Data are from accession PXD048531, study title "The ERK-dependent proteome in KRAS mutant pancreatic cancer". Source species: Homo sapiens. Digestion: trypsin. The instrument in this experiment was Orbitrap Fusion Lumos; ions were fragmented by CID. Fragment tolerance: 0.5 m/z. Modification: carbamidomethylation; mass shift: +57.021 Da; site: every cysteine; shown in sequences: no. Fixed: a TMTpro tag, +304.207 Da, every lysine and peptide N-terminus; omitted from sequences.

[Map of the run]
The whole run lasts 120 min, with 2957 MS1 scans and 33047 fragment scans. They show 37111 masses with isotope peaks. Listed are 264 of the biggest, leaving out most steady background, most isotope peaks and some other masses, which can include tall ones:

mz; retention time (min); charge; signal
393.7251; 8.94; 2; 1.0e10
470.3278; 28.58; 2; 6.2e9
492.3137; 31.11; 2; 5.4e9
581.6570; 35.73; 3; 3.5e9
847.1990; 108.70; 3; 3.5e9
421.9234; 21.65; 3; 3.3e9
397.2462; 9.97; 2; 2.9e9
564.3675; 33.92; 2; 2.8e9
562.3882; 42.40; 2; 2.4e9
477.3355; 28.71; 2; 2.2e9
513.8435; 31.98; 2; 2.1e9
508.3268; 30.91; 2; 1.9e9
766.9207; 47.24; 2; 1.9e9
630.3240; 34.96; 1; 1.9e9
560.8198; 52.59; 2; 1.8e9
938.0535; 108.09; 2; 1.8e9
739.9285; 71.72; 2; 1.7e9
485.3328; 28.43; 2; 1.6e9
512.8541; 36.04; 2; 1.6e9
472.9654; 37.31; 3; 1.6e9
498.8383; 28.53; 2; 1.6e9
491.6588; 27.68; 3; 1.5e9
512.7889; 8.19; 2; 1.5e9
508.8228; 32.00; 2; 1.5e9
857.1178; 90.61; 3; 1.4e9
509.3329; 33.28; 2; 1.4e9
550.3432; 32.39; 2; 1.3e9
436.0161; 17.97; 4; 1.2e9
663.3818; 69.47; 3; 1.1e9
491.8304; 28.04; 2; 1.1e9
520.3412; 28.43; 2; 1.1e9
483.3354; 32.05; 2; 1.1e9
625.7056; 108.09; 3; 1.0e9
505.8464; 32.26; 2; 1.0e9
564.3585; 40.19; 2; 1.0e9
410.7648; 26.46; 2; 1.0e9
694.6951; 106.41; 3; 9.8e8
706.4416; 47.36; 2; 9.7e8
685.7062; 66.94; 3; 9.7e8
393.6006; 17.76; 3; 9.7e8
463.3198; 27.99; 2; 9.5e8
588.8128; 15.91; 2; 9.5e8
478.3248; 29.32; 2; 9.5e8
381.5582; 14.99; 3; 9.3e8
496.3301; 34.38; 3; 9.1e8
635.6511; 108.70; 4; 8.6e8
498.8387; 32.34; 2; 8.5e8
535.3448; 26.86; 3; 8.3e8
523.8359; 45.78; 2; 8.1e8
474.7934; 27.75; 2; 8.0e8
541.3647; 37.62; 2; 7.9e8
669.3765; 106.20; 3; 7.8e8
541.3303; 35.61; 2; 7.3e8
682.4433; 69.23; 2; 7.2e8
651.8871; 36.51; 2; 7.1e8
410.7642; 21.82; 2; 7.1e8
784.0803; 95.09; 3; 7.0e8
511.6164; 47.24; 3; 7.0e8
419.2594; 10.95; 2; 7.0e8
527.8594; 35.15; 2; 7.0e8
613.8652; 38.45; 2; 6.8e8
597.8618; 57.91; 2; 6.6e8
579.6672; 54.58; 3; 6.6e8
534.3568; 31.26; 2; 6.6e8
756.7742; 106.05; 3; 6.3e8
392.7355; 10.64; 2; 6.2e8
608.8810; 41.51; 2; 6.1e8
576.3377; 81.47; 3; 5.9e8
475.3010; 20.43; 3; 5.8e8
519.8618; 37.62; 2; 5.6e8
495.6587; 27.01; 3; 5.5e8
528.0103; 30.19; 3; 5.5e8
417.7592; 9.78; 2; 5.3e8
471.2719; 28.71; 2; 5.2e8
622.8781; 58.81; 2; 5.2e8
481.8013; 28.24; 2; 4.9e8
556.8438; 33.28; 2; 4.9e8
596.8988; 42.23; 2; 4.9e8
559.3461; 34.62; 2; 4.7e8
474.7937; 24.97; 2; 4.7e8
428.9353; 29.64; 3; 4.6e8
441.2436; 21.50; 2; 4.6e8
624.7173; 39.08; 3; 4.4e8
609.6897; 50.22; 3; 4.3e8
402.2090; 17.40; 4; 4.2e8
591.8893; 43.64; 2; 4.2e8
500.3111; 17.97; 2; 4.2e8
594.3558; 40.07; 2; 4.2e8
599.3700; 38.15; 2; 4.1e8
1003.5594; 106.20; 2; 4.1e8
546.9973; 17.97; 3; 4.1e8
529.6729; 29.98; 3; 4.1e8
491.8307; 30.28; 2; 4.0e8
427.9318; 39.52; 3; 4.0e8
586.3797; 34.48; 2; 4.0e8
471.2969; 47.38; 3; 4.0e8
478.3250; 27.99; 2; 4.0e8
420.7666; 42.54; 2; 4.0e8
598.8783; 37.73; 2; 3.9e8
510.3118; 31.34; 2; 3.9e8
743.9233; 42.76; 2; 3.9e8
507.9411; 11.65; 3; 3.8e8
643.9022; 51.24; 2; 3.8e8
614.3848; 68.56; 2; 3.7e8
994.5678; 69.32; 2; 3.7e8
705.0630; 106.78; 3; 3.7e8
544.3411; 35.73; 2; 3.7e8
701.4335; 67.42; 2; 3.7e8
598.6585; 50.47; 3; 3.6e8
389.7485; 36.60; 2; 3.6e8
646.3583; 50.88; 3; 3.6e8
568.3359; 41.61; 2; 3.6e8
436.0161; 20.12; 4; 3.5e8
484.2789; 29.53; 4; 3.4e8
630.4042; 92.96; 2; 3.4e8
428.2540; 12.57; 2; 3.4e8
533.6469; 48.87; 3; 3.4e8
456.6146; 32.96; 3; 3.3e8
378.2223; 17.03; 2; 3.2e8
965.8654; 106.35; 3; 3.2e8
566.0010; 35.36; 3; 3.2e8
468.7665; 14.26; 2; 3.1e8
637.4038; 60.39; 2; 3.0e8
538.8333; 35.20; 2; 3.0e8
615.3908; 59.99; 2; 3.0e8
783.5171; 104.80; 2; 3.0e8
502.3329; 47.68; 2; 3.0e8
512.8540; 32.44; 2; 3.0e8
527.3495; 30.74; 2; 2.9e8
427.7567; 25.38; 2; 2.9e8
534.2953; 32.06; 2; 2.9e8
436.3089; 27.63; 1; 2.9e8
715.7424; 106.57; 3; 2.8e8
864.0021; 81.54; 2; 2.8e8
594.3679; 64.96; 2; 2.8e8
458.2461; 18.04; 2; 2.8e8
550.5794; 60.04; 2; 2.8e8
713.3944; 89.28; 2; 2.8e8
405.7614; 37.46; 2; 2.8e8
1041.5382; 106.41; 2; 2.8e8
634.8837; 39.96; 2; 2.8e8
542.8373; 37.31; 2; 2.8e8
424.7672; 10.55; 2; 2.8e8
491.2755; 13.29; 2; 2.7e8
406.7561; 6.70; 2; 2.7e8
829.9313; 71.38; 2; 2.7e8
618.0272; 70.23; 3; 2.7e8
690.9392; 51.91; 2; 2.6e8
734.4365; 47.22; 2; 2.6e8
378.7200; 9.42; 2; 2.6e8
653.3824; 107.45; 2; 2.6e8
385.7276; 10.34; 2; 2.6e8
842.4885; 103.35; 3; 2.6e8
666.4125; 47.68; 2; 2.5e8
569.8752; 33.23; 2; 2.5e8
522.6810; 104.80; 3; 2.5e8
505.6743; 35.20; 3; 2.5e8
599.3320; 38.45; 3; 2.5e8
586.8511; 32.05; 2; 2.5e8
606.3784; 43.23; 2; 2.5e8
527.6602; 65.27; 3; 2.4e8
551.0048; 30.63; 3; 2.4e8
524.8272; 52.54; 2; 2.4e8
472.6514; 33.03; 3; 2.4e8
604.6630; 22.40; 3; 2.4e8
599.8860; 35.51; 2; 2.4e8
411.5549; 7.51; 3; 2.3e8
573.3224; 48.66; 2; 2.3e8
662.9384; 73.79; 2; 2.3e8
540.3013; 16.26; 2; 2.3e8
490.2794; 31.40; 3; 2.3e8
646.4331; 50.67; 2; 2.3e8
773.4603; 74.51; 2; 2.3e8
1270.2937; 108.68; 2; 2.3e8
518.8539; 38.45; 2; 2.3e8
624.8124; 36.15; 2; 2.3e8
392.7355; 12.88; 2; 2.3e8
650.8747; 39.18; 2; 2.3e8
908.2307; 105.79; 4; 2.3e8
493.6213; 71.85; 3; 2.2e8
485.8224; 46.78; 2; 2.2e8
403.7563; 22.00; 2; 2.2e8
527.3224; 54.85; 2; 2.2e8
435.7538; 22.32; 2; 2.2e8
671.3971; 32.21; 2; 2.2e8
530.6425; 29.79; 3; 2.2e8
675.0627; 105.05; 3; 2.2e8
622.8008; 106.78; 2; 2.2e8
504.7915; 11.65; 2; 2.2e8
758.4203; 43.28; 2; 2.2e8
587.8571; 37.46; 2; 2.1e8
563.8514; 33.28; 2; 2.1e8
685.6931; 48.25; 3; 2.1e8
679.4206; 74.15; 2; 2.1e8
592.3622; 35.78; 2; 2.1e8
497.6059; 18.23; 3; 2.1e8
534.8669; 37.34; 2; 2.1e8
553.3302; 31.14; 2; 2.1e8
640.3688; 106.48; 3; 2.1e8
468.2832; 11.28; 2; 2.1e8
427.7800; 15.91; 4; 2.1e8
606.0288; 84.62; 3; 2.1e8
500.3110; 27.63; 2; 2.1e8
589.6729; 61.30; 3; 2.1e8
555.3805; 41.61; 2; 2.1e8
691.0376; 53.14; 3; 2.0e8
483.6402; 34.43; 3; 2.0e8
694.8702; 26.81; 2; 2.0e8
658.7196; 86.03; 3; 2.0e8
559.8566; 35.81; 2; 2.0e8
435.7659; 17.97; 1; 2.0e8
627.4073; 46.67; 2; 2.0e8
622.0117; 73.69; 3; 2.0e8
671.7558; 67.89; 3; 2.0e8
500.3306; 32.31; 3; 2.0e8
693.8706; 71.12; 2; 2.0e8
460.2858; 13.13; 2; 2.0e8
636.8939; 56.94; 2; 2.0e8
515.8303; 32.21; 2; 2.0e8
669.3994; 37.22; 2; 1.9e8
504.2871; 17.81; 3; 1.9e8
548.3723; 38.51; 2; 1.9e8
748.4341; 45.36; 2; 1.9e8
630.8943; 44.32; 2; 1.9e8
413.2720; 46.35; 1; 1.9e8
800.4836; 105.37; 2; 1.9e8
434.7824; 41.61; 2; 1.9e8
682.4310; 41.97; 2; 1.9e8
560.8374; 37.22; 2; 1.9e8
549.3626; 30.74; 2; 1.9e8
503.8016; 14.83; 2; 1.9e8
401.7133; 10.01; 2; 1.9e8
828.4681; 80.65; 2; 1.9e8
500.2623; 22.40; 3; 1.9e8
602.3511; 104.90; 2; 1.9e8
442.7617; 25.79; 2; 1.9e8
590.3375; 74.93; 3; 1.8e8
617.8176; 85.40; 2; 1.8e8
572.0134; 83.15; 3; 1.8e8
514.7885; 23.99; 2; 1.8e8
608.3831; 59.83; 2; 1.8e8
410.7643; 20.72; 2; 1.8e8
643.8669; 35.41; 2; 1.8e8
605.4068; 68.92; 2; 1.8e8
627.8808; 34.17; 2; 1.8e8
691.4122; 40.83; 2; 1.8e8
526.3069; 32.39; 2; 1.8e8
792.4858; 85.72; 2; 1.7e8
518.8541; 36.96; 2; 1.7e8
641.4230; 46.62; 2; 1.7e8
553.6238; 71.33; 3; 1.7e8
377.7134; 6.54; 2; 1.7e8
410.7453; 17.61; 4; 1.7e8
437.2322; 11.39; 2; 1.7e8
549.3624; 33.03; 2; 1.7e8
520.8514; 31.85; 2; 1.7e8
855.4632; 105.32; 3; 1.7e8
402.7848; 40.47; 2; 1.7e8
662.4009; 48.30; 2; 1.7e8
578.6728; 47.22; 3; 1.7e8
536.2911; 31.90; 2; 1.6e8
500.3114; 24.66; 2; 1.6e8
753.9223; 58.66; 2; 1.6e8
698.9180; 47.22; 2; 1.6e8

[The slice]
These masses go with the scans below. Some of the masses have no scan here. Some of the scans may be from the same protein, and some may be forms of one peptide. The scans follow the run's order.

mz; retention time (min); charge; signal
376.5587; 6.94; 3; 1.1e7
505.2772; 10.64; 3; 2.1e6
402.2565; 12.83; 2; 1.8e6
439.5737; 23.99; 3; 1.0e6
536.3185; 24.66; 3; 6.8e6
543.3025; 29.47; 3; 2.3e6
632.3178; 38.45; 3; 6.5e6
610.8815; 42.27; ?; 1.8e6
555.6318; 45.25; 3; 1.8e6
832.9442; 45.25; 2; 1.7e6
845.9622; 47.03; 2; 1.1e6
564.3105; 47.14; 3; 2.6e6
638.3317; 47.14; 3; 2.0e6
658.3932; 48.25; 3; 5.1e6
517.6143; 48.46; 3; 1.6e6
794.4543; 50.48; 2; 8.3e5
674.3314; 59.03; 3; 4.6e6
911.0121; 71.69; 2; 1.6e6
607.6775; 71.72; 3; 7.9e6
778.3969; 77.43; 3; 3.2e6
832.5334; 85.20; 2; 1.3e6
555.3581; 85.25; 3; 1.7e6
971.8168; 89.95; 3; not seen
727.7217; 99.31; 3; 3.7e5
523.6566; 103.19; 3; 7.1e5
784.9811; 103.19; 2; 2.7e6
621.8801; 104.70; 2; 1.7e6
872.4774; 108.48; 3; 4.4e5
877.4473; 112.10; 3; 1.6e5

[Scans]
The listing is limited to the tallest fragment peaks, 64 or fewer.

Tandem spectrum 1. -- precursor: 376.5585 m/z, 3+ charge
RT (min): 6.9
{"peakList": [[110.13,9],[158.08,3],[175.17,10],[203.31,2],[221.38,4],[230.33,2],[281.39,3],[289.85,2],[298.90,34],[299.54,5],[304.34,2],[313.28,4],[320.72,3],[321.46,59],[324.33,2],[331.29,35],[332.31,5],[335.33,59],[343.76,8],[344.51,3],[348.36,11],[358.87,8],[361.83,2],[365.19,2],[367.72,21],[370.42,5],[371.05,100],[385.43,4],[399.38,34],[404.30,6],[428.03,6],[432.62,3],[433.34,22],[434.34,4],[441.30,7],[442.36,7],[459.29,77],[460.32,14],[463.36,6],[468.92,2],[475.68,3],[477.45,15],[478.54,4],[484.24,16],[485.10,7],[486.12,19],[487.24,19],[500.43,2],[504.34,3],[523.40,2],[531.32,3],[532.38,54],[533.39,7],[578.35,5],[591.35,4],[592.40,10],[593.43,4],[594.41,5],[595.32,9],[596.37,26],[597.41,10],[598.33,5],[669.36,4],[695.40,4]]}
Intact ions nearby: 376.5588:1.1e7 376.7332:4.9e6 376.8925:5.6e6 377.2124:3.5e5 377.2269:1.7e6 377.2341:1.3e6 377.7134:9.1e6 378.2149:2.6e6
Candidates:
#1 QVHQGVR	0.99
Interpreted peaks:
y1 175.17
y3 331.29
y4 459.29
y5 596.37
y5²⁺ 298.90
y6 695.40
y6²⁺ 348.36
b1 433.34
b2 532.38
b3 669.36
b3²⁺ 335.33
b4²⁺ 399.38
b6²⁺ 477.45
y3-H2O 313.28
a2 504.34
immonium H 110.13
b1 isotope 434.34
y4 isotope 460.32
b2 isotope 533.39
y5 isotope 597.41

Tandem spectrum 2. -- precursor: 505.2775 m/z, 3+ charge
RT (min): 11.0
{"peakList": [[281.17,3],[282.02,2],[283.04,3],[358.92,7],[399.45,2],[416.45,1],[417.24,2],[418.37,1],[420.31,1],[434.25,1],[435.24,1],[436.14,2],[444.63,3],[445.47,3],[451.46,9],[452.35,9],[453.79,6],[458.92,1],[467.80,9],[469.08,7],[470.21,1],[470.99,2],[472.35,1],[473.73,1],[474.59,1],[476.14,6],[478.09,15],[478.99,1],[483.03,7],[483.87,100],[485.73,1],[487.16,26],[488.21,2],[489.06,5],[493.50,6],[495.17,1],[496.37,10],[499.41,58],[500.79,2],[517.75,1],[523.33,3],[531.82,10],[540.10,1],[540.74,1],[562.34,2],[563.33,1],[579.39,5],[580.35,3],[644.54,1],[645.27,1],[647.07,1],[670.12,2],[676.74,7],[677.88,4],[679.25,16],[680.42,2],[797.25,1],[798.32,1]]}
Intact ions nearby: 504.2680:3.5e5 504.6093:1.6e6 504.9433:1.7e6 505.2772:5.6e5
Candidates:
#1 M[Oxidation]QPEGAEK	0.80
Interpreted peaks:
y1 451.46
y7²⁺ 531.82
y6²⁺ or b6²⁺ 467.80
precursor-H2O³⁺ 499.41

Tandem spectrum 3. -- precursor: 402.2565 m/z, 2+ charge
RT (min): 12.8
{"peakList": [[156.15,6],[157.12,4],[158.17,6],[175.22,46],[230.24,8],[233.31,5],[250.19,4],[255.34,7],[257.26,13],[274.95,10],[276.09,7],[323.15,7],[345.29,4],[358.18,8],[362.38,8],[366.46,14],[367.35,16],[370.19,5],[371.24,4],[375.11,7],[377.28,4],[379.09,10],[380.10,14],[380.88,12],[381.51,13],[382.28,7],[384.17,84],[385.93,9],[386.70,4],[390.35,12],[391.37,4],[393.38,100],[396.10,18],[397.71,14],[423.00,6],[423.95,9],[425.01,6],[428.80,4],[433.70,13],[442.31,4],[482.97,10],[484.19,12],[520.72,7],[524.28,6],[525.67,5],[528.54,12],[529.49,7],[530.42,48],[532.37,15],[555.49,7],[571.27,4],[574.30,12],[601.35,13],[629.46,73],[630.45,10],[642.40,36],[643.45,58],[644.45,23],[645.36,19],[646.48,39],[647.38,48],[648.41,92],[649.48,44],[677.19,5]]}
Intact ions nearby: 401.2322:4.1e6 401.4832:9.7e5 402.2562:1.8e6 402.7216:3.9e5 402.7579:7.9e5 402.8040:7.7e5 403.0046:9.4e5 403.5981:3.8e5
Candidates: unknown

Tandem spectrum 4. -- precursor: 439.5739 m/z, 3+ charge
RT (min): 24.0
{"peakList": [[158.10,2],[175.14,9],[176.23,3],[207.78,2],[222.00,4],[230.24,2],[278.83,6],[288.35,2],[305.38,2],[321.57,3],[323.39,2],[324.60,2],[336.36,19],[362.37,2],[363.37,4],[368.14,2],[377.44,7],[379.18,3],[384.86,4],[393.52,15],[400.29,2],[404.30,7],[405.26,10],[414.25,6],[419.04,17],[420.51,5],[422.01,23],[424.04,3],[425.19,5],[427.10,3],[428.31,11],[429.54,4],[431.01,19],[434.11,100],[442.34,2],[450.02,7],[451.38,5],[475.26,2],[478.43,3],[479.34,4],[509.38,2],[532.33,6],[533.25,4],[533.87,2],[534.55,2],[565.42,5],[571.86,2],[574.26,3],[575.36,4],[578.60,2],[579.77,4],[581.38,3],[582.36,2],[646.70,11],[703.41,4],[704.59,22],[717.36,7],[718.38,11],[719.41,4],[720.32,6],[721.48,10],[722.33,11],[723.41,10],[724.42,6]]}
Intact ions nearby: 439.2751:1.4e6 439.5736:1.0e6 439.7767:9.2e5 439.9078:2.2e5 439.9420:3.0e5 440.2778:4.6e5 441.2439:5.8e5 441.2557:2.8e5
Candidates:
#1 HNDNIMLR	0.98
Interpreted peaks:
y1 175.14
y3 419.04
y4 532.33
b3²⁺ 336.36
b4²⁺ 393.52
a1 414.25

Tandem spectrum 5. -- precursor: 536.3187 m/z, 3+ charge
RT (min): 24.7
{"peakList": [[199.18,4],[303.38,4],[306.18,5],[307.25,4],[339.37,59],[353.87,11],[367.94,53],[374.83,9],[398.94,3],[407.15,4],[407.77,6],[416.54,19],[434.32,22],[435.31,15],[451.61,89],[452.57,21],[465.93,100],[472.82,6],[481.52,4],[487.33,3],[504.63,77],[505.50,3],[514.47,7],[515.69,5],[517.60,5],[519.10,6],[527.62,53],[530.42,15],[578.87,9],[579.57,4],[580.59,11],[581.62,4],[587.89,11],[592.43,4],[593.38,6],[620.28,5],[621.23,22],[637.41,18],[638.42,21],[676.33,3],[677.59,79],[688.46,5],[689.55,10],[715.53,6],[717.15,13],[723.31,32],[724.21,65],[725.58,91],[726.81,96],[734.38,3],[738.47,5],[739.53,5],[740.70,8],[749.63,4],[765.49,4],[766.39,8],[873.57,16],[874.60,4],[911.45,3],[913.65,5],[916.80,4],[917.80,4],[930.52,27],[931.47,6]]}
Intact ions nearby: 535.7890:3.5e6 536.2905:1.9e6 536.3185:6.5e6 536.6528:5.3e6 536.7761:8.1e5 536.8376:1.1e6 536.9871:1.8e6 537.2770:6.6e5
Candidates:
#1 RGSEPVPEK	0.98
Interpreted peaks:
y1 451.61
y2 580.59
y3 677.59
y3²⁺ 339.37
y5 873.57
b4²⁺ 367.94
b5²⁺ 416.54
b6 930.52
b6²⁺ 465.93
b7²⁺ 514.47
b8²⁺ 578.87
y1-NH3 434.32
precursor-H2O³⁺ 530.42
y1 isotope 452.57
y2 isotope 581.62
y5 isotope 874.60
b6 isotope 931.47

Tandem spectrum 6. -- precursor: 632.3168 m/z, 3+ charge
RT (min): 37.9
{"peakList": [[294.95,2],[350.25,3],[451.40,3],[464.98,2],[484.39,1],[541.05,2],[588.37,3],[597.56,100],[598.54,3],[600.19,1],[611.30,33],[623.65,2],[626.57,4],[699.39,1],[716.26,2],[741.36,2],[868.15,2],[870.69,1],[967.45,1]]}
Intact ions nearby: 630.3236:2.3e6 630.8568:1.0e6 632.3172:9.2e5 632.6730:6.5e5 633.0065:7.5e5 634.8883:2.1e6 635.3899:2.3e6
Candidates: unidentified

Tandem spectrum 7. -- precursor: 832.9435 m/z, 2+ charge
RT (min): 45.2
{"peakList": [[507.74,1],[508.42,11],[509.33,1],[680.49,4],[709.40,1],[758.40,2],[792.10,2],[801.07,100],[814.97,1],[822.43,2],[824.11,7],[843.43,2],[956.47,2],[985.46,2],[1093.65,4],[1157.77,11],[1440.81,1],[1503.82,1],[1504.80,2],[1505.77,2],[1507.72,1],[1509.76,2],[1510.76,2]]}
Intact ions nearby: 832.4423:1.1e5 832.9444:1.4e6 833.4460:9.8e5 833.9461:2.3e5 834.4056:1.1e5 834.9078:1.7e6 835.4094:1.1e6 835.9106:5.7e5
Candidates:
#1 M[Oxidation]QELYGDGK	0.99
Interpreted peaks:
y2 508.42
y4 680.49
y5 843.43
b3 709.40
b4 822.43
b5 985.46
b7 1157.77
precursor-H2O²⁺ 824.11
y2 isotope 509.33

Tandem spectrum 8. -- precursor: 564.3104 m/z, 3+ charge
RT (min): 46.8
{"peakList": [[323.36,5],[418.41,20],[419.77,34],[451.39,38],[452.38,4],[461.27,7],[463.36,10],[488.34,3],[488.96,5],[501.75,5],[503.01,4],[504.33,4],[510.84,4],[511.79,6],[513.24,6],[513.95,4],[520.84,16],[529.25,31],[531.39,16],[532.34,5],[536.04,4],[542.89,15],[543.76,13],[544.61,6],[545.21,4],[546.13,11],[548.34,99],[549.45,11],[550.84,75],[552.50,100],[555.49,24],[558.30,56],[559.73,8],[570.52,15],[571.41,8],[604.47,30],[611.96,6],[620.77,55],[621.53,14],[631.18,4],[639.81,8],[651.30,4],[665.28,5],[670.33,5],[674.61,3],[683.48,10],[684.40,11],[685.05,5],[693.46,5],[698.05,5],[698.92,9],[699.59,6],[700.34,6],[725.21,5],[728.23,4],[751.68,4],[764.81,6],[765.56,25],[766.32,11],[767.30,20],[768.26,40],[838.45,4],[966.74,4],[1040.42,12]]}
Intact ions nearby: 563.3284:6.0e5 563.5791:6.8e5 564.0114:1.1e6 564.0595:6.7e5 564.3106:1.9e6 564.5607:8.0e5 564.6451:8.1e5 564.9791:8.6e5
Candidates:
#1 M[Oxidation]ESGLSDVTK	0.99
Interpreted peaks:
y1 451.39
y2 552.50
y6 966.74
b4 725.21
b5 838.45
b5²⁺ 419.77
b6²⁺ 463.36
b7 1040.42
b7²⁺ 520.84
b8²⁺ 570.52
y5-H2O²⁺ 418.41
b9²⁺ or y9²⁺ 620.77
precursor-H2O³⁺ 558.30

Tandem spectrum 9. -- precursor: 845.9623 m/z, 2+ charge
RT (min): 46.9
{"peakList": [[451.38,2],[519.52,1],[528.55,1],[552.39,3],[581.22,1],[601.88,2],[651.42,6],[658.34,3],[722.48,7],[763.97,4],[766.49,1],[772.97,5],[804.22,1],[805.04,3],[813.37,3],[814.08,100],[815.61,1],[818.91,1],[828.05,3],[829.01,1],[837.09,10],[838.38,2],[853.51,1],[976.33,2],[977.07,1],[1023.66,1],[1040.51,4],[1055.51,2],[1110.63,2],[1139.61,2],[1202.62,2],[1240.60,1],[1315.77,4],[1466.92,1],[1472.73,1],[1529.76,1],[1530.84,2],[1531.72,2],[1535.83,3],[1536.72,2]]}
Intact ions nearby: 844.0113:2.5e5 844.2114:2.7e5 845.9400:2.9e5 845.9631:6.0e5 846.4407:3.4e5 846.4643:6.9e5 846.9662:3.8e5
The same neutral mass as scan 8, at another charge and at about the same time. Shared peaks include that scan's b7, y1 and y2.
Candidates:
#1 M[Oxidation]ESGLSDVTK	0.90
Interpreted peaks:
y1 451.38
y2 552.39
y3 651.42
y4 766.49
b7 1040.51
b8 1139.61
b9 1240.60
precursor-H2O²⁺ 837.09

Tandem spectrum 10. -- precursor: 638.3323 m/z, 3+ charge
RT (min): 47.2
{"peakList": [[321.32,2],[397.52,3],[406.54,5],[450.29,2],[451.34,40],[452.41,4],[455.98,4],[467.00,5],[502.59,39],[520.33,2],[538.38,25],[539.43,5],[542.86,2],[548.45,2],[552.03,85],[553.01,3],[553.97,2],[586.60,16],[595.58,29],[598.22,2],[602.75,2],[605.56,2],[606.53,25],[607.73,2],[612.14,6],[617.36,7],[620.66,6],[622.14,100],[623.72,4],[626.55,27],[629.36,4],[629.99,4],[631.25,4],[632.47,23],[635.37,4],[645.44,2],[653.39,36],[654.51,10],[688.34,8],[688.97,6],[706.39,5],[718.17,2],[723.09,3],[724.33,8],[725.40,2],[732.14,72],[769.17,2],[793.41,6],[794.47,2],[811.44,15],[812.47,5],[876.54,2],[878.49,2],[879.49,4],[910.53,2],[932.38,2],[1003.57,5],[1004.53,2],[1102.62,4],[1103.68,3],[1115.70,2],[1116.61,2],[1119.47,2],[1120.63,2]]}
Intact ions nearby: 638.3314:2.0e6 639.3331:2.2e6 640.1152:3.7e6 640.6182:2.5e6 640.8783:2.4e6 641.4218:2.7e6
Candidates:
#1 DTTM[Oxidation]YAVSADSK	0.99
Interpreted peaks:
y1 451.34
y2 538.38
y3 653.39
y4 724.33
y5 811.44
y6 910.53
y6²⁺ 455.98
b6 1003.57
b6²⁺ 502.59
b7 1102.62
b7²⁺ 552.03
b8²⁺ 595.58
b11²⁺ 732.14
y2-H2O 520.33
y3-H2O 635.37
y4-H2O 706.39
y5-H2O 793.41
b8-H2O²⁺ 586.60
b9-H2O²⁺ or b3 622.14
precursor-H2O³⁺ 632.47
y1 isotope 452.41
y2 isotope 539.43
y3 isotope 654.51
y4 isotope 725.40
y5 isotope 812.47
b6 isotope 1004.53
b7 isotope 1103.68

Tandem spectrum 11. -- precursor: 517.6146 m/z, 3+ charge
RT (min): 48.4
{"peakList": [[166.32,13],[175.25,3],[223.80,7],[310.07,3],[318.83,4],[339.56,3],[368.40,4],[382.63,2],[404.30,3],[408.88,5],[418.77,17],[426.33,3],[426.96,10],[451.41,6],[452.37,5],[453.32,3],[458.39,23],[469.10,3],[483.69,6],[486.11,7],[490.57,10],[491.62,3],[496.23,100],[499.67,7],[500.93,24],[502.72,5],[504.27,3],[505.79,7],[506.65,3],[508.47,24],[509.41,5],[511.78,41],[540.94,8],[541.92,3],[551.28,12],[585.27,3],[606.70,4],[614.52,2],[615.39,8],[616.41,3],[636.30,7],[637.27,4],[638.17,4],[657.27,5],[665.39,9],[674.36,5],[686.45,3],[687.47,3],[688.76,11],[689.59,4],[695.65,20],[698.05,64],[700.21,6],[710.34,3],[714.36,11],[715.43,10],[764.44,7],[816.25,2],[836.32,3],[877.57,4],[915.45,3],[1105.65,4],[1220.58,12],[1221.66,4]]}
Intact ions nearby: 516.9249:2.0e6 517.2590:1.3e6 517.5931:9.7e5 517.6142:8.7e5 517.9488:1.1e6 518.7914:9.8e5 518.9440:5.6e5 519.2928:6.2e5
Candidates:
#1 MDNVLIDDRR	0.99
Interpreted peaks:
y1 175.25
y2²⁺ 166.32
y5 674.36
y8²⁺ 500.93
b2 551.28
b3 665.39
b4 764.44
b5 877.57
b6²⁺ 496.23
b7 1105.65
b8 1220.58
b9²⁺ 688.76
precursor-H2O³⁺ 511.78
b8 isotope 1221.66

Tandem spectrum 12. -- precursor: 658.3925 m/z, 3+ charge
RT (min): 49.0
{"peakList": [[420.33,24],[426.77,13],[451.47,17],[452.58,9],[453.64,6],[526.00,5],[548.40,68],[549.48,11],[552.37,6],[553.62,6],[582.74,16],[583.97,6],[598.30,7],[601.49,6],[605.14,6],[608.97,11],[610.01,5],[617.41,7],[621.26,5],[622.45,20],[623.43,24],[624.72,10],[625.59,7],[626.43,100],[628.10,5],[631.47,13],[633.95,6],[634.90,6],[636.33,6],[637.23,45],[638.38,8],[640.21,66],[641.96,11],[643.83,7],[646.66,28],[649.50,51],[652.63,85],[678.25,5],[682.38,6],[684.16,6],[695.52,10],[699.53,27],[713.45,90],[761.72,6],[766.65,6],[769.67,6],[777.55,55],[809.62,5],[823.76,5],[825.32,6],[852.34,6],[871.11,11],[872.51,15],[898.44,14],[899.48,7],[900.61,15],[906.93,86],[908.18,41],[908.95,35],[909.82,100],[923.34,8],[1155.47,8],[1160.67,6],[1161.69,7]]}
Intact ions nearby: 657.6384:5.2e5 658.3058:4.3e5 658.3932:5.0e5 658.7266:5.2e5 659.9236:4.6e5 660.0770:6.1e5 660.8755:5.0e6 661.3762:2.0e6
Candidates:
#1 DKPTNNFPK	0.99
Interpreted peaks:
y1 451.47
y2 548.40
y3 695.52
y4 809.62
y8²⁺ 777.55
b1 420.33
b2²⁺ 426.77
b4²⁺ 526.00
b5²⁺ 582.74
b6²⁺ 640.21
b7²⁺ 713.45
precursor-H2O³⁺ 652.63
y2 isotope 549.48

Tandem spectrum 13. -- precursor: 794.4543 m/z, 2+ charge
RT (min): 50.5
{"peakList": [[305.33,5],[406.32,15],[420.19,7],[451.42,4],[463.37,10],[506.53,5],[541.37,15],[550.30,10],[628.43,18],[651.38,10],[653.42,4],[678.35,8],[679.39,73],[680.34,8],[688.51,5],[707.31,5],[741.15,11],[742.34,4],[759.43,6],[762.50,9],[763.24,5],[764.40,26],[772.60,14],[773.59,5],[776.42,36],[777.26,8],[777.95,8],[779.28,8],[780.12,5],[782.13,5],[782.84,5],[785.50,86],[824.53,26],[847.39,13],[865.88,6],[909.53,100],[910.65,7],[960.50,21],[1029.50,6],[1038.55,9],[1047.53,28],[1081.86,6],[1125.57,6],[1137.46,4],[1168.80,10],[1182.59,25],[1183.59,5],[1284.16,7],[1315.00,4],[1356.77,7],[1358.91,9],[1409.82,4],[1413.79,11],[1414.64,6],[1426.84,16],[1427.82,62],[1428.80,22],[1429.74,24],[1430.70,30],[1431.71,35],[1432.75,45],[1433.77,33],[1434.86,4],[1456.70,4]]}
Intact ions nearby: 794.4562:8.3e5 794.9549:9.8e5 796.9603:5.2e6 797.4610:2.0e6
Candidates:
#1 TGSEPALSPAVVR	0.99
Interpreted peaks:
y5 541.37
y6 628.43
y9 909.53
y10 1038.55
y11 1125.57
y12 1182.59
b1 406.32
b2 463.37
b3 550.30
b4 679.39
b5 776.42
b6 847.39
b7 960.50
b8 1047.53
b12 1413.79
b8-H2O 1029.50
a4 651.38
precursor-H2O²⁺ 785.50
b4 isotope 680.34
b5 isotope 777.26
y9 isotope 910.65
y12 isotope 1183.59
b12 isotope 1414.64

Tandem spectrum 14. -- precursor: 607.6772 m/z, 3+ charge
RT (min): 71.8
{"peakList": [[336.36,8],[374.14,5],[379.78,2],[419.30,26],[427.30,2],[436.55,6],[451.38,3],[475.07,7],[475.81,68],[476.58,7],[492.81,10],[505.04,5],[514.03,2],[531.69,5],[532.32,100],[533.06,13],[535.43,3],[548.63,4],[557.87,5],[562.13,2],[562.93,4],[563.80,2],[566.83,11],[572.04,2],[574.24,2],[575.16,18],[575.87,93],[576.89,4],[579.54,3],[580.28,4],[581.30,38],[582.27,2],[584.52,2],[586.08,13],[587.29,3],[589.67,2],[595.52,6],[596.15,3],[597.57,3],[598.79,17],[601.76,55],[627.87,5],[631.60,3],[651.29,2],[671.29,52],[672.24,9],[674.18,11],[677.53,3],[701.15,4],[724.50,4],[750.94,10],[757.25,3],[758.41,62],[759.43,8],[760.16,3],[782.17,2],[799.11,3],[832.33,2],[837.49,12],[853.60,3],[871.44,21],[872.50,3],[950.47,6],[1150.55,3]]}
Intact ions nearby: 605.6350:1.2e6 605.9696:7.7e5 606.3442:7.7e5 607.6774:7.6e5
Candidates:
#1 TNPGYLLSPVTAQR	0.99
Interpreted peaks:
y3 374.14
y6 671.29
y6²⁺ 336.36
y7 758.41
y7²⁺ 379.78
y8 871.44
y9²⁺ 492.81
y12²⁺ 651.29
b5 837.49
b5²⁺ 419.30
b6 950.47
b6²⁺ 475.81
b7²⁺ 532.32
b8 1150.55
b8²⁺ 575.87
b11²⁺ 724.50
b8-H2O²⁺ 566.83
b12-H2O²⁺ 750.94
b4 or b10²⁺ 674.18
precursor-H2O³⁺ 601.76
y6 isotope 672.24
y7 isotope 759.43
y8 isotope 872.50

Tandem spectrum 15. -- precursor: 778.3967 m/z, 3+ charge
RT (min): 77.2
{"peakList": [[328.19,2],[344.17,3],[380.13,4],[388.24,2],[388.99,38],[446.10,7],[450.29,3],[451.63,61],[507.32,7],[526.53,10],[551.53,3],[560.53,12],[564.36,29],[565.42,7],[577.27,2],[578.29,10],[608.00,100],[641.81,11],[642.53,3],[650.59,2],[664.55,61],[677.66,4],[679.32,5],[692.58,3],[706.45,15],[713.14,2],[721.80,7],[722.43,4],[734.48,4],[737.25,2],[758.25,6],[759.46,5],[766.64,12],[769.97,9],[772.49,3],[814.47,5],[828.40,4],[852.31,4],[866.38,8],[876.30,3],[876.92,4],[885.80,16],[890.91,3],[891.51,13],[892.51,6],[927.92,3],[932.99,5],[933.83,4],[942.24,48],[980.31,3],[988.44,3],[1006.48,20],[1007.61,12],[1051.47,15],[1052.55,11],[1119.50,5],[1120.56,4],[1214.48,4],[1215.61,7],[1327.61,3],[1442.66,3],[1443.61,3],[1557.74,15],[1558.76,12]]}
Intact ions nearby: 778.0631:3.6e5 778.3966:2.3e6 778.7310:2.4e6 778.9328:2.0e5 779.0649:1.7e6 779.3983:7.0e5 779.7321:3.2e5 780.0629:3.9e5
Candidates:
#1 CIQCGQYLDDPDLK	0.99
Interpreted peaks:
y2 564.36
y3 679.32
y4²⁺ 388.99
y5 891.51
y6 1006.48
y7 1119.50
y7²⁺ 560.53
y8²⁺ 641.81
y10²⁺ 734.48
y11²⁺ 814.47
b2 578.29
b3 706.45
b4 866.38
b6 1051.47
b6²⁺ 526.53
b7 1214.48
b7²⁺ 608.00
b8 1327.61
b8²⁺ 664.55
b9 1442.66
b9²⁺ 721.80
b10 1557.74
b12²⁺ 885.80
b13²⁺ 942.24
y6-H2O 988.44
b13-H2O²⁺ 932.99
y2 isotope 565.42
y5 isotope 892.51
y6 isotope 1007.61
b6 isotope 1052.55
y7 isotope 1120.56
b9 isotope 1443.61
b10 isotope 1558.76

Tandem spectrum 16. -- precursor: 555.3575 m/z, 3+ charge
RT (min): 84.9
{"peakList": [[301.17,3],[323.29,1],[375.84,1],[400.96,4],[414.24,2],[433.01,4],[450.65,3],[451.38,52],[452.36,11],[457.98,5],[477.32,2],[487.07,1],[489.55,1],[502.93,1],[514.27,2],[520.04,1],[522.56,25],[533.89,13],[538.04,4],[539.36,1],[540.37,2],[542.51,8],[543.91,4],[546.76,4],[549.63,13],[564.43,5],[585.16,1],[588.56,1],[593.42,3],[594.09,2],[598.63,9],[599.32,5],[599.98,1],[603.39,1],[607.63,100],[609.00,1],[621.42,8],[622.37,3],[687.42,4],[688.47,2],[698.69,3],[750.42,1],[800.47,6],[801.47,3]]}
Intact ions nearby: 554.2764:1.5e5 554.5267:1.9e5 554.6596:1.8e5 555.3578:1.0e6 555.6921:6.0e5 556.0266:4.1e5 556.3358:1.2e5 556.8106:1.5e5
Candidates:
#1 AVIVLNEGIK	0.99
Interpreted peaks:
y1 451.38
y2 564.43
y3 621.42
y5²⁺ 433.01
b4 687.42
b5 800.47
b5²⁺ 400.96
b6²⁺ 457.98
b7²⁺ 522.56
b9²⁺ 607.63
b9-H2O²⁺ 598.63
precursor-H2O³⁺ 549.63
y1 isotope 452.36
y3 isotope 622.37
b4 isotope 688.47
b5 isotope 801.47

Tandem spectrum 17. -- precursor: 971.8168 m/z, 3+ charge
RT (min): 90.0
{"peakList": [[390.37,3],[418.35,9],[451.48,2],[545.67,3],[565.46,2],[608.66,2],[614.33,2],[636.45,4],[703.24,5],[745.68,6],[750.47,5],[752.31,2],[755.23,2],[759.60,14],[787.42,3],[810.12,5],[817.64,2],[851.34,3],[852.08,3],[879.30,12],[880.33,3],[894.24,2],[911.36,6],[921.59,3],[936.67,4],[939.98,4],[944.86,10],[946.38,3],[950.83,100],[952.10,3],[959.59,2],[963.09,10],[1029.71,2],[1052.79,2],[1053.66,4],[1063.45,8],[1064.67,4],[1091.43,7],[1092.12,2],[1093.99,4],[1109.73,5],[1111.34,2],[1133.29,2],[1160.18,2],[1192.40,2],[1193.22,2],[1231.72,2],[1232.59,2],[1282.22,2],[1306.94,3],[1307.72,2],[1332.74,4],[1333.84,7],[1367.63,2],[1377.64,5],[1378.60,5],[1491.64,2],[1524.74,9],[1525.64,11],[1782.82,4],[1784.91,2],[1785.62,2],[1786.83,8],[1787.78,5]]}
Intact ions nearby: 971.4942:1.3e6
Candidates: unassigned

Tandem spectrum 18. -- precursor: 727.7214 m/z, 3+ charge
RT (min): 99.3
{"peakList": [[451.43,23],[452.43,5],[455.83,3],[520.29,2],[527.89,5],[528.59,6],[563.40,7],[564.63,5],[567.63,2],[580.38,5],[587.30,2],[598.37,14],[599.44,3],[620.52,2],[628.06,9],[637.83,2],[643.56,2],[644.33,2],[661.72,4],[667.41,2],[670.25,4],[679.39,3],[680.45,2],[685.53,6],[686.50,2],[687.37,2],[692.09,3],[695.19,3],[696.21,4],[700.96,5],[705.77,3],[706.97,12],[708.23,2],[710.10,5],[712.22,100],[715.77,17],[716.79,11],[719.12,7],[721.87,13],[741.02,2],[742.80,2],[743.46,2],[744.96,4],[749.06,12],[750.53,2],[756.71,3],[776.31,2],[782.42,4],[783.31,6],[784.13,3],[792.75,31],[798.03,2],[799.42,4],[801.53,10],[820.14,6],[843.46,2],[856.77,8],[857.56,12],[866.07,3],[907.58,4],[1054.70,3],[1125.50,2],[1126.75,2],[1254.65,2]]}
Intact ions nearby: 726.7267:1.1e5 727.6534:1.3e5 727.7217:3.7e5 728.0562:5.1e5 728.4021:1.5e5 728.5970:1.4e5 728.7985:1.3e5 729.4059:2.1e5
Candidates:
#1 DM[Oxidation]ILNFAEQNSFK	0.99
Interpreted peaks:
y1 451.43
y2 598.37
y3 685.53
y9²⁺ 695.19
b5 907.58
b6 1054.70
b6²⁺ 527.89
b7²⁺ 563.40
b8 1254.65
b8²⁺ 628.06
b9²⁺ 692.09
b10²⁺ 749.06
b11²⁺ 792.75
b12²⁺ 866.07
precursor-H2O³⁺ 721.87
y1 isotope 452.43
y2 isotope 599.44
y3 isotope 686.50

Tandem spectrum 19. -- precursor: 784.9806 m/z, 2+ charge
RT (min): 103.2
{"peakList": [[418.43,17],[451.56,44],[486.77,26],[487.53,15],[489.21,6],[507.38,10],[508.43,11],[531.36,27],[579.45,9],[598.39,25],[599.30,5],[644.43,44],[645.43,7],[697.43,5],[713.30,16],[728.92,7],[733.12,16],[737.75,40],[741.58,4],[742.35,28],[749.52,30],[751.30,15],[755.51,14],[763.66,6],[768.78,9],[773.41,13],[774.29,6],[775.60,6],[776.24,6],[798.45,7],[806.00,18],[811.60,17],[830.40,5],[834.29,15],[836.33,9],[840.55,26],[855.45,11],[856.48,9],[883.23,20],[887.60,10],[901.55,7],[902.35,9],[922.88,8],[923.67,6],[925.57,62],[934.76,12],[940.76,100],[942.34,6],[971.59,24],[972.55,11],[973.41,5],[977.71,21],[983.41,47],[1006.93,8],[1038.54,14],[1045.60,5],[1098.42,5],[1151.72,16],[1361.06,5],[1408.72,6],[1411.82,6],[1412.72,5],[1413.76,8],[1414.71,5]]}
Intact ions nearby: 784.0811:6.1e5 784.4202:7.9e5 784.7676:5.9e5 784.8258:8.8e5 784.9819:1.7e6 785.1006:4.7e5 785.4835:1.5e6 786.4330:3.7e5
Candidates:
#1 LLIPDDFK	0.85
#2 LLLPDDFK	0.10
Interpreted peaks for the first candidate:
y1 451.56
y2 598.39
y3 713.30
y5 925.57
y6 1038.54
y7 1151.72
b1 418.43
b2 531.36
b3 644.43
b4 741.58
b6 971.59
y2 isotope 599.30
b3 isotope 645.43
b6 isotope 972.55

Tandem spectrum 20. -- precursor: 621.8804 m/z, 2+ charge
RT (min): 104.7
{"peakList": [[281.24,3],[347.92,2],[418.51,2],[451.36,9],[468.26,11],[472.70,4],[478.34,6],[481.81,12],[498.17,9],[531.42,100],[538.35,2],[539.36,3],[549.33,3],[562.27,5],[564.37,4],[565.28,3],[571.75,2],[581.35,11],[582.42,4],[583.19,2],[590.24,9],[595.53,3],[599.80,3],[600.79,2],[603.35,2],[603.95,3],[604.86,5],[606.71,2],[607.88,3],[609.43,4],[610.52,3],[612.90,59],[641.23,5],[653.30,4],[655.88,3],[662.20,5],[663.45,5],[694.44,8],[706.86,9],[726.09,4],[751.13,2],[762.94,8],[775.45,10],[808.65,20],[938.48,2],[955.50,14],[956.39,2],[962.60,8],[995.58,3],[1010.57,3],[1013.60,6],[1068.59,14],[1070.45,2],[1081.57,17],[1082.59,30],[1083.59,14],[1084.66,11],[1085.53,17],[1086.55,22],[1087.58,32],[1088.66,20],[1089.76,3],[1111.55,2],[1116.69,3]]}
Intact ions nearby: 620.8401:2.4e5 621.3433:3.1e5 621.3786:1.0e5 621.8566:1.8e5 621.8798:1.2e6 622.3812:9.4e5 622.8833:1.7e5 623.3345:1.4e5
Candidates:
#1 YILNFLR	0.99
Interpreted peaks:
y4 549.33
y6 775.45
b1 468.26
b2 581.35
b3 694.44
b5 955.50
b6 1068.59
b5-NH3 938.48
precursor-H2O²⁺ 612.90
b2 isotope 582.42
b5 isotope 956.39

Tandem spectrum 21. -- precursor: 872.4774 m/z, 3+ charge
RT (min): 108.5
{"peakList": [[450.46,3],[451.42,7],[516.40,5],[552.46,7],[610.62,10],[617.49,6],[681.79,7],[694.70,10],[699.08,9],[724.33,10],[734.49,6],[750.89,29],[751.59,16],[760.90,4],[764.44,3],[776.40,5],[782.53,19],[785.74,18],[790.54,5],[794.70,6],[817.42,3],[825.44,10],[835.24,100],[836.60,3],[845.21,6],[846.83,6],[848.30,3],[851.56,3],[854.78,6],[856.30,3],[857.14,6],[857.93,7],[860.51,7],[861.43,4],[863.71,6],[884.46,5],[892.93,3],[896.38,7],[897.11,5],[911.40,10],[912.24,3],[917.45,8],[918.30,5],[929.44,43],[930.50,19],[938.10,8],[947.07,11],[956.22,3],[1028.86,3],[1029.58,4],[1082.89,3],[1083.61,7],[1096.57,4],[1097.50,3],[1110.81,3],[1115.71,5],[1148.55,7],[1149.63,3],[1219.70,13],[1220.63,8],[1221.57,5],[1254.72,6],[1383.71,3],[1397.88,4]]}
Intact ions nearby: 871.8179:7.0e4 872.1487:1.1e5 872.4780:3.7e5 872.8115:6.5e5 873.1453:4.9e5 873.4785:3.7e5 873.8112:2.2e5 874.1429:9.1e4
Candidates:
#1 LWNTTEVAPALSVFN[Deamidated]DTK	0.95
Interpreted peaks:
y1 451.42
y2 552.46
y4 782.53
y5 929.44
y7 1115.71
y10²⁺ 699.08
y11²⁺ 734.49
b7 1148.55
b8 1219.70
b8²⁺ 610.62
b10²⁺ 694.70
b11²⁺ 750.89
b14²⁺ 917.45
y4-H2O 764.44
y5-H2O 911.40
b12-H2O²⁺ 785.74
b13-H2O²⁺ 835.24
y5-H2O isotope 912.24
y5 isotope 930.50
b7 isotope 1149.63
b8 isotope 1220.63

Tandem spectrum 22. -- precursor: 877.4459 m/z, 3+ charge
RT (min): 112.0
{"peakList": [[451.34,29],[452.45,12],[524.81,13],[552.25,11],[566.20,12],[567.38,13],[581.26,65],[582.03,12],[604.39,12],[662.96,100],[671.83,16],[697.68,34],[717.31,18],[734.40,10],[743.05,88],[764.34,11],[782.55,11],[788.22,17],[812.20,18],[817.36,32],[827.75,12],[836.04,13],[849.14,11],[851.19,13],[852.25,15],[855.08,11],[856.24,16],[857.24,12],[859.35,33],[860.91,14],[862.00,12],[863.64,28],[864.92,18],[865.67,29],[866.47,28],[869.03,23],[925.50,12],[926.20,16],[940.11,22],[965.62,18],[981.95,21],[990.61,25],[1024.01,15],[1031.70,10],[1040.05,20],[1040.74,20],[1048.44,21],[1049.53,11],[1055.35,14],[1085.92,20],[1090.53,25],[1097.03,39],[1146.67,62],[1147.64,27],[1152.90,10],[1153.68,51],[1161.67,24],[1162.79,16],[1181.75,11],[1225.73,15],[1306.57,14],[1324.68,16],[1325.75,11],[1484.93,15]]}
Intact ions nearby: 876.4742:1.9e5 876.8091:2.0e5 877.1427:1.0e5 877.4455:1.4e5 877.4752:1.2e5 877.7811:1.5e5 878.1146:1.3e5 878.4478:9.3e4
Candidates:
#1 EGILSDEIYCPPETAVLLGSY	0.90
Interpreted peaks:
y5 552.25
y11 1146.67
y12 1306.57
b3 604.39
b4 717.31
b7 1048.44
b8 1161.67
b8²⁺ 581.26
b9 1324.68
b9²⁺ 662.96
b10 1484.93
b10²⁺ 743.05
b15²⁺ 990.61
b16²⁺ 1040.05
b17²⁺ 1097.03
b19²⁺ 1181.75
b11-H2O²⁺ 782.55
y11 isotope 1147.64
b8 isotope 1162.79
b9 isotope 1325.75

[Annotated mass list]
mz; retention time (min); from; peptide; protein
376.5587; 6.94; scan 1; QVHQGVR; CPD
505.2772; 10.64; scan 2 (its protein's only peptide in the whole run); M[Oxidation]QPEGAEK (uncertain); AQP9, if the peptide is right (rests on one peptide)
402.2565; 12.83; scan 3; unknown; -
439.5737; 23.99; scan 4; HNDNIMLR; PIK3C2A
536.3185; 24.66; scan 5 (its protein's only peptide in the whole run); RGSEPVPEK; SMAP2 (rests on one peptide)
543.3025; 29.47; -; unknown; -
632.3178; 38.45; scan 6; unknown; -
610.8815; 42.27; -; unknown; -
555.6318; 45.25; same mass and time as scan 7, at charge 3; M[Oxidation]QELYGDGK; HTATSF1
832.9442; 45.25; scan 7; M[Oxidation]QELYGDGK; HTATSF1
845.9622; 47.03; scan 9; M[Oxidation]ESGLSDVTK; THEM6
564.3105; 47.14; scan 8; M[Oxidation]ESGLSDVTK; THEM6
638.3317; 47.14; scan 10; DTTM[Oxidation]YAVSADSK; PMPCA
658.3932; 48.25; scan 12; DKPTNNFPK; PFKFB2
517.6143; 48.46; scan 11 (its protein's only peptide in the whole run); MDNVLIDDRR; PPIL4 (rests on one peptide)
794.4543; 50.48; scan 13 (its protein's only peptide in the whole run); TGSEPALSPAVVR; BCAR3 (rests on one peptide)
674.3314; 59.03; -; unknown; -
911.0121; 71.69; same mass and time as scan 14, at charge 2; TNPGYLLSPVTAQR; PIK3C2A
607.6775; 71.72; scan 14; TNPGYLLSPVTAQR; PIK3C2A
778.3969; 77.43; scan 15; CIQCGQYLDDPDLK; DNMT1
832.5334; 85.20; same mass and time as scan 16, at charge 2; AVIVLNEGIK; CPD
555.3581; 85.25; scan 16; AVIVLNEGIK; CPD
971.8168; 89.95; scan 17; unknown; -
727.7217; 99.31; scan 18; DM[Oxidation]ILNFAEQNSFK; PFKFB2
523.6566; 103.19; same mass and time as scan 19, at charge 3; LLIPDDFK; KCTD1 (or a close relative)
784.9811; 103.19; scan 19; LLIPDDFK; KCTD1 (or a close relative)
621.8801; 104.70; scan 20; YILNFLR; KCTD1 (or a close relative)
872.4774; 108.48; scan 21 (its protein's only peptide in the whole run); LWNTTEVAPALSVFN[Deamidated]DTK; STRN (rests on one peptide)
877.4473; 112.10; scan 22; EGILSDEIYCPPETAVLLGSY; EZR

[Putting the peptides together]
- Scans 1 and 16: 2 peptides of Carboxypeptidase D (CPD, O75976). These scans cover residues 791-797 and 1230-1239 of its 1380 residues.
- Scans 4 and 14: 2 peptides of Phosphatidylinositol 4-phosphate 3-kinase C2 domain-containing subunit alpha (PIK3C2A, O00443). These scans cover residues 402-415 and 1252-1259 of its 1686 residues.
- Scans 12 and 18: 2 peptides of 6-phosphofructo-2-kinase/fructose-2,6-bisphosphatase 2 (PFKFB2, O60825). These scans cover residues 138-150 and 447-455 of its 505 residues.
- Scans 19 and 20: 2 peptides of BTB/POZ domain-containing protein KCTD1 (KCTD1, Q719H9). These scans cover residues 86-92 and 96-103 of its 257 residues. Each could also come from a close relative.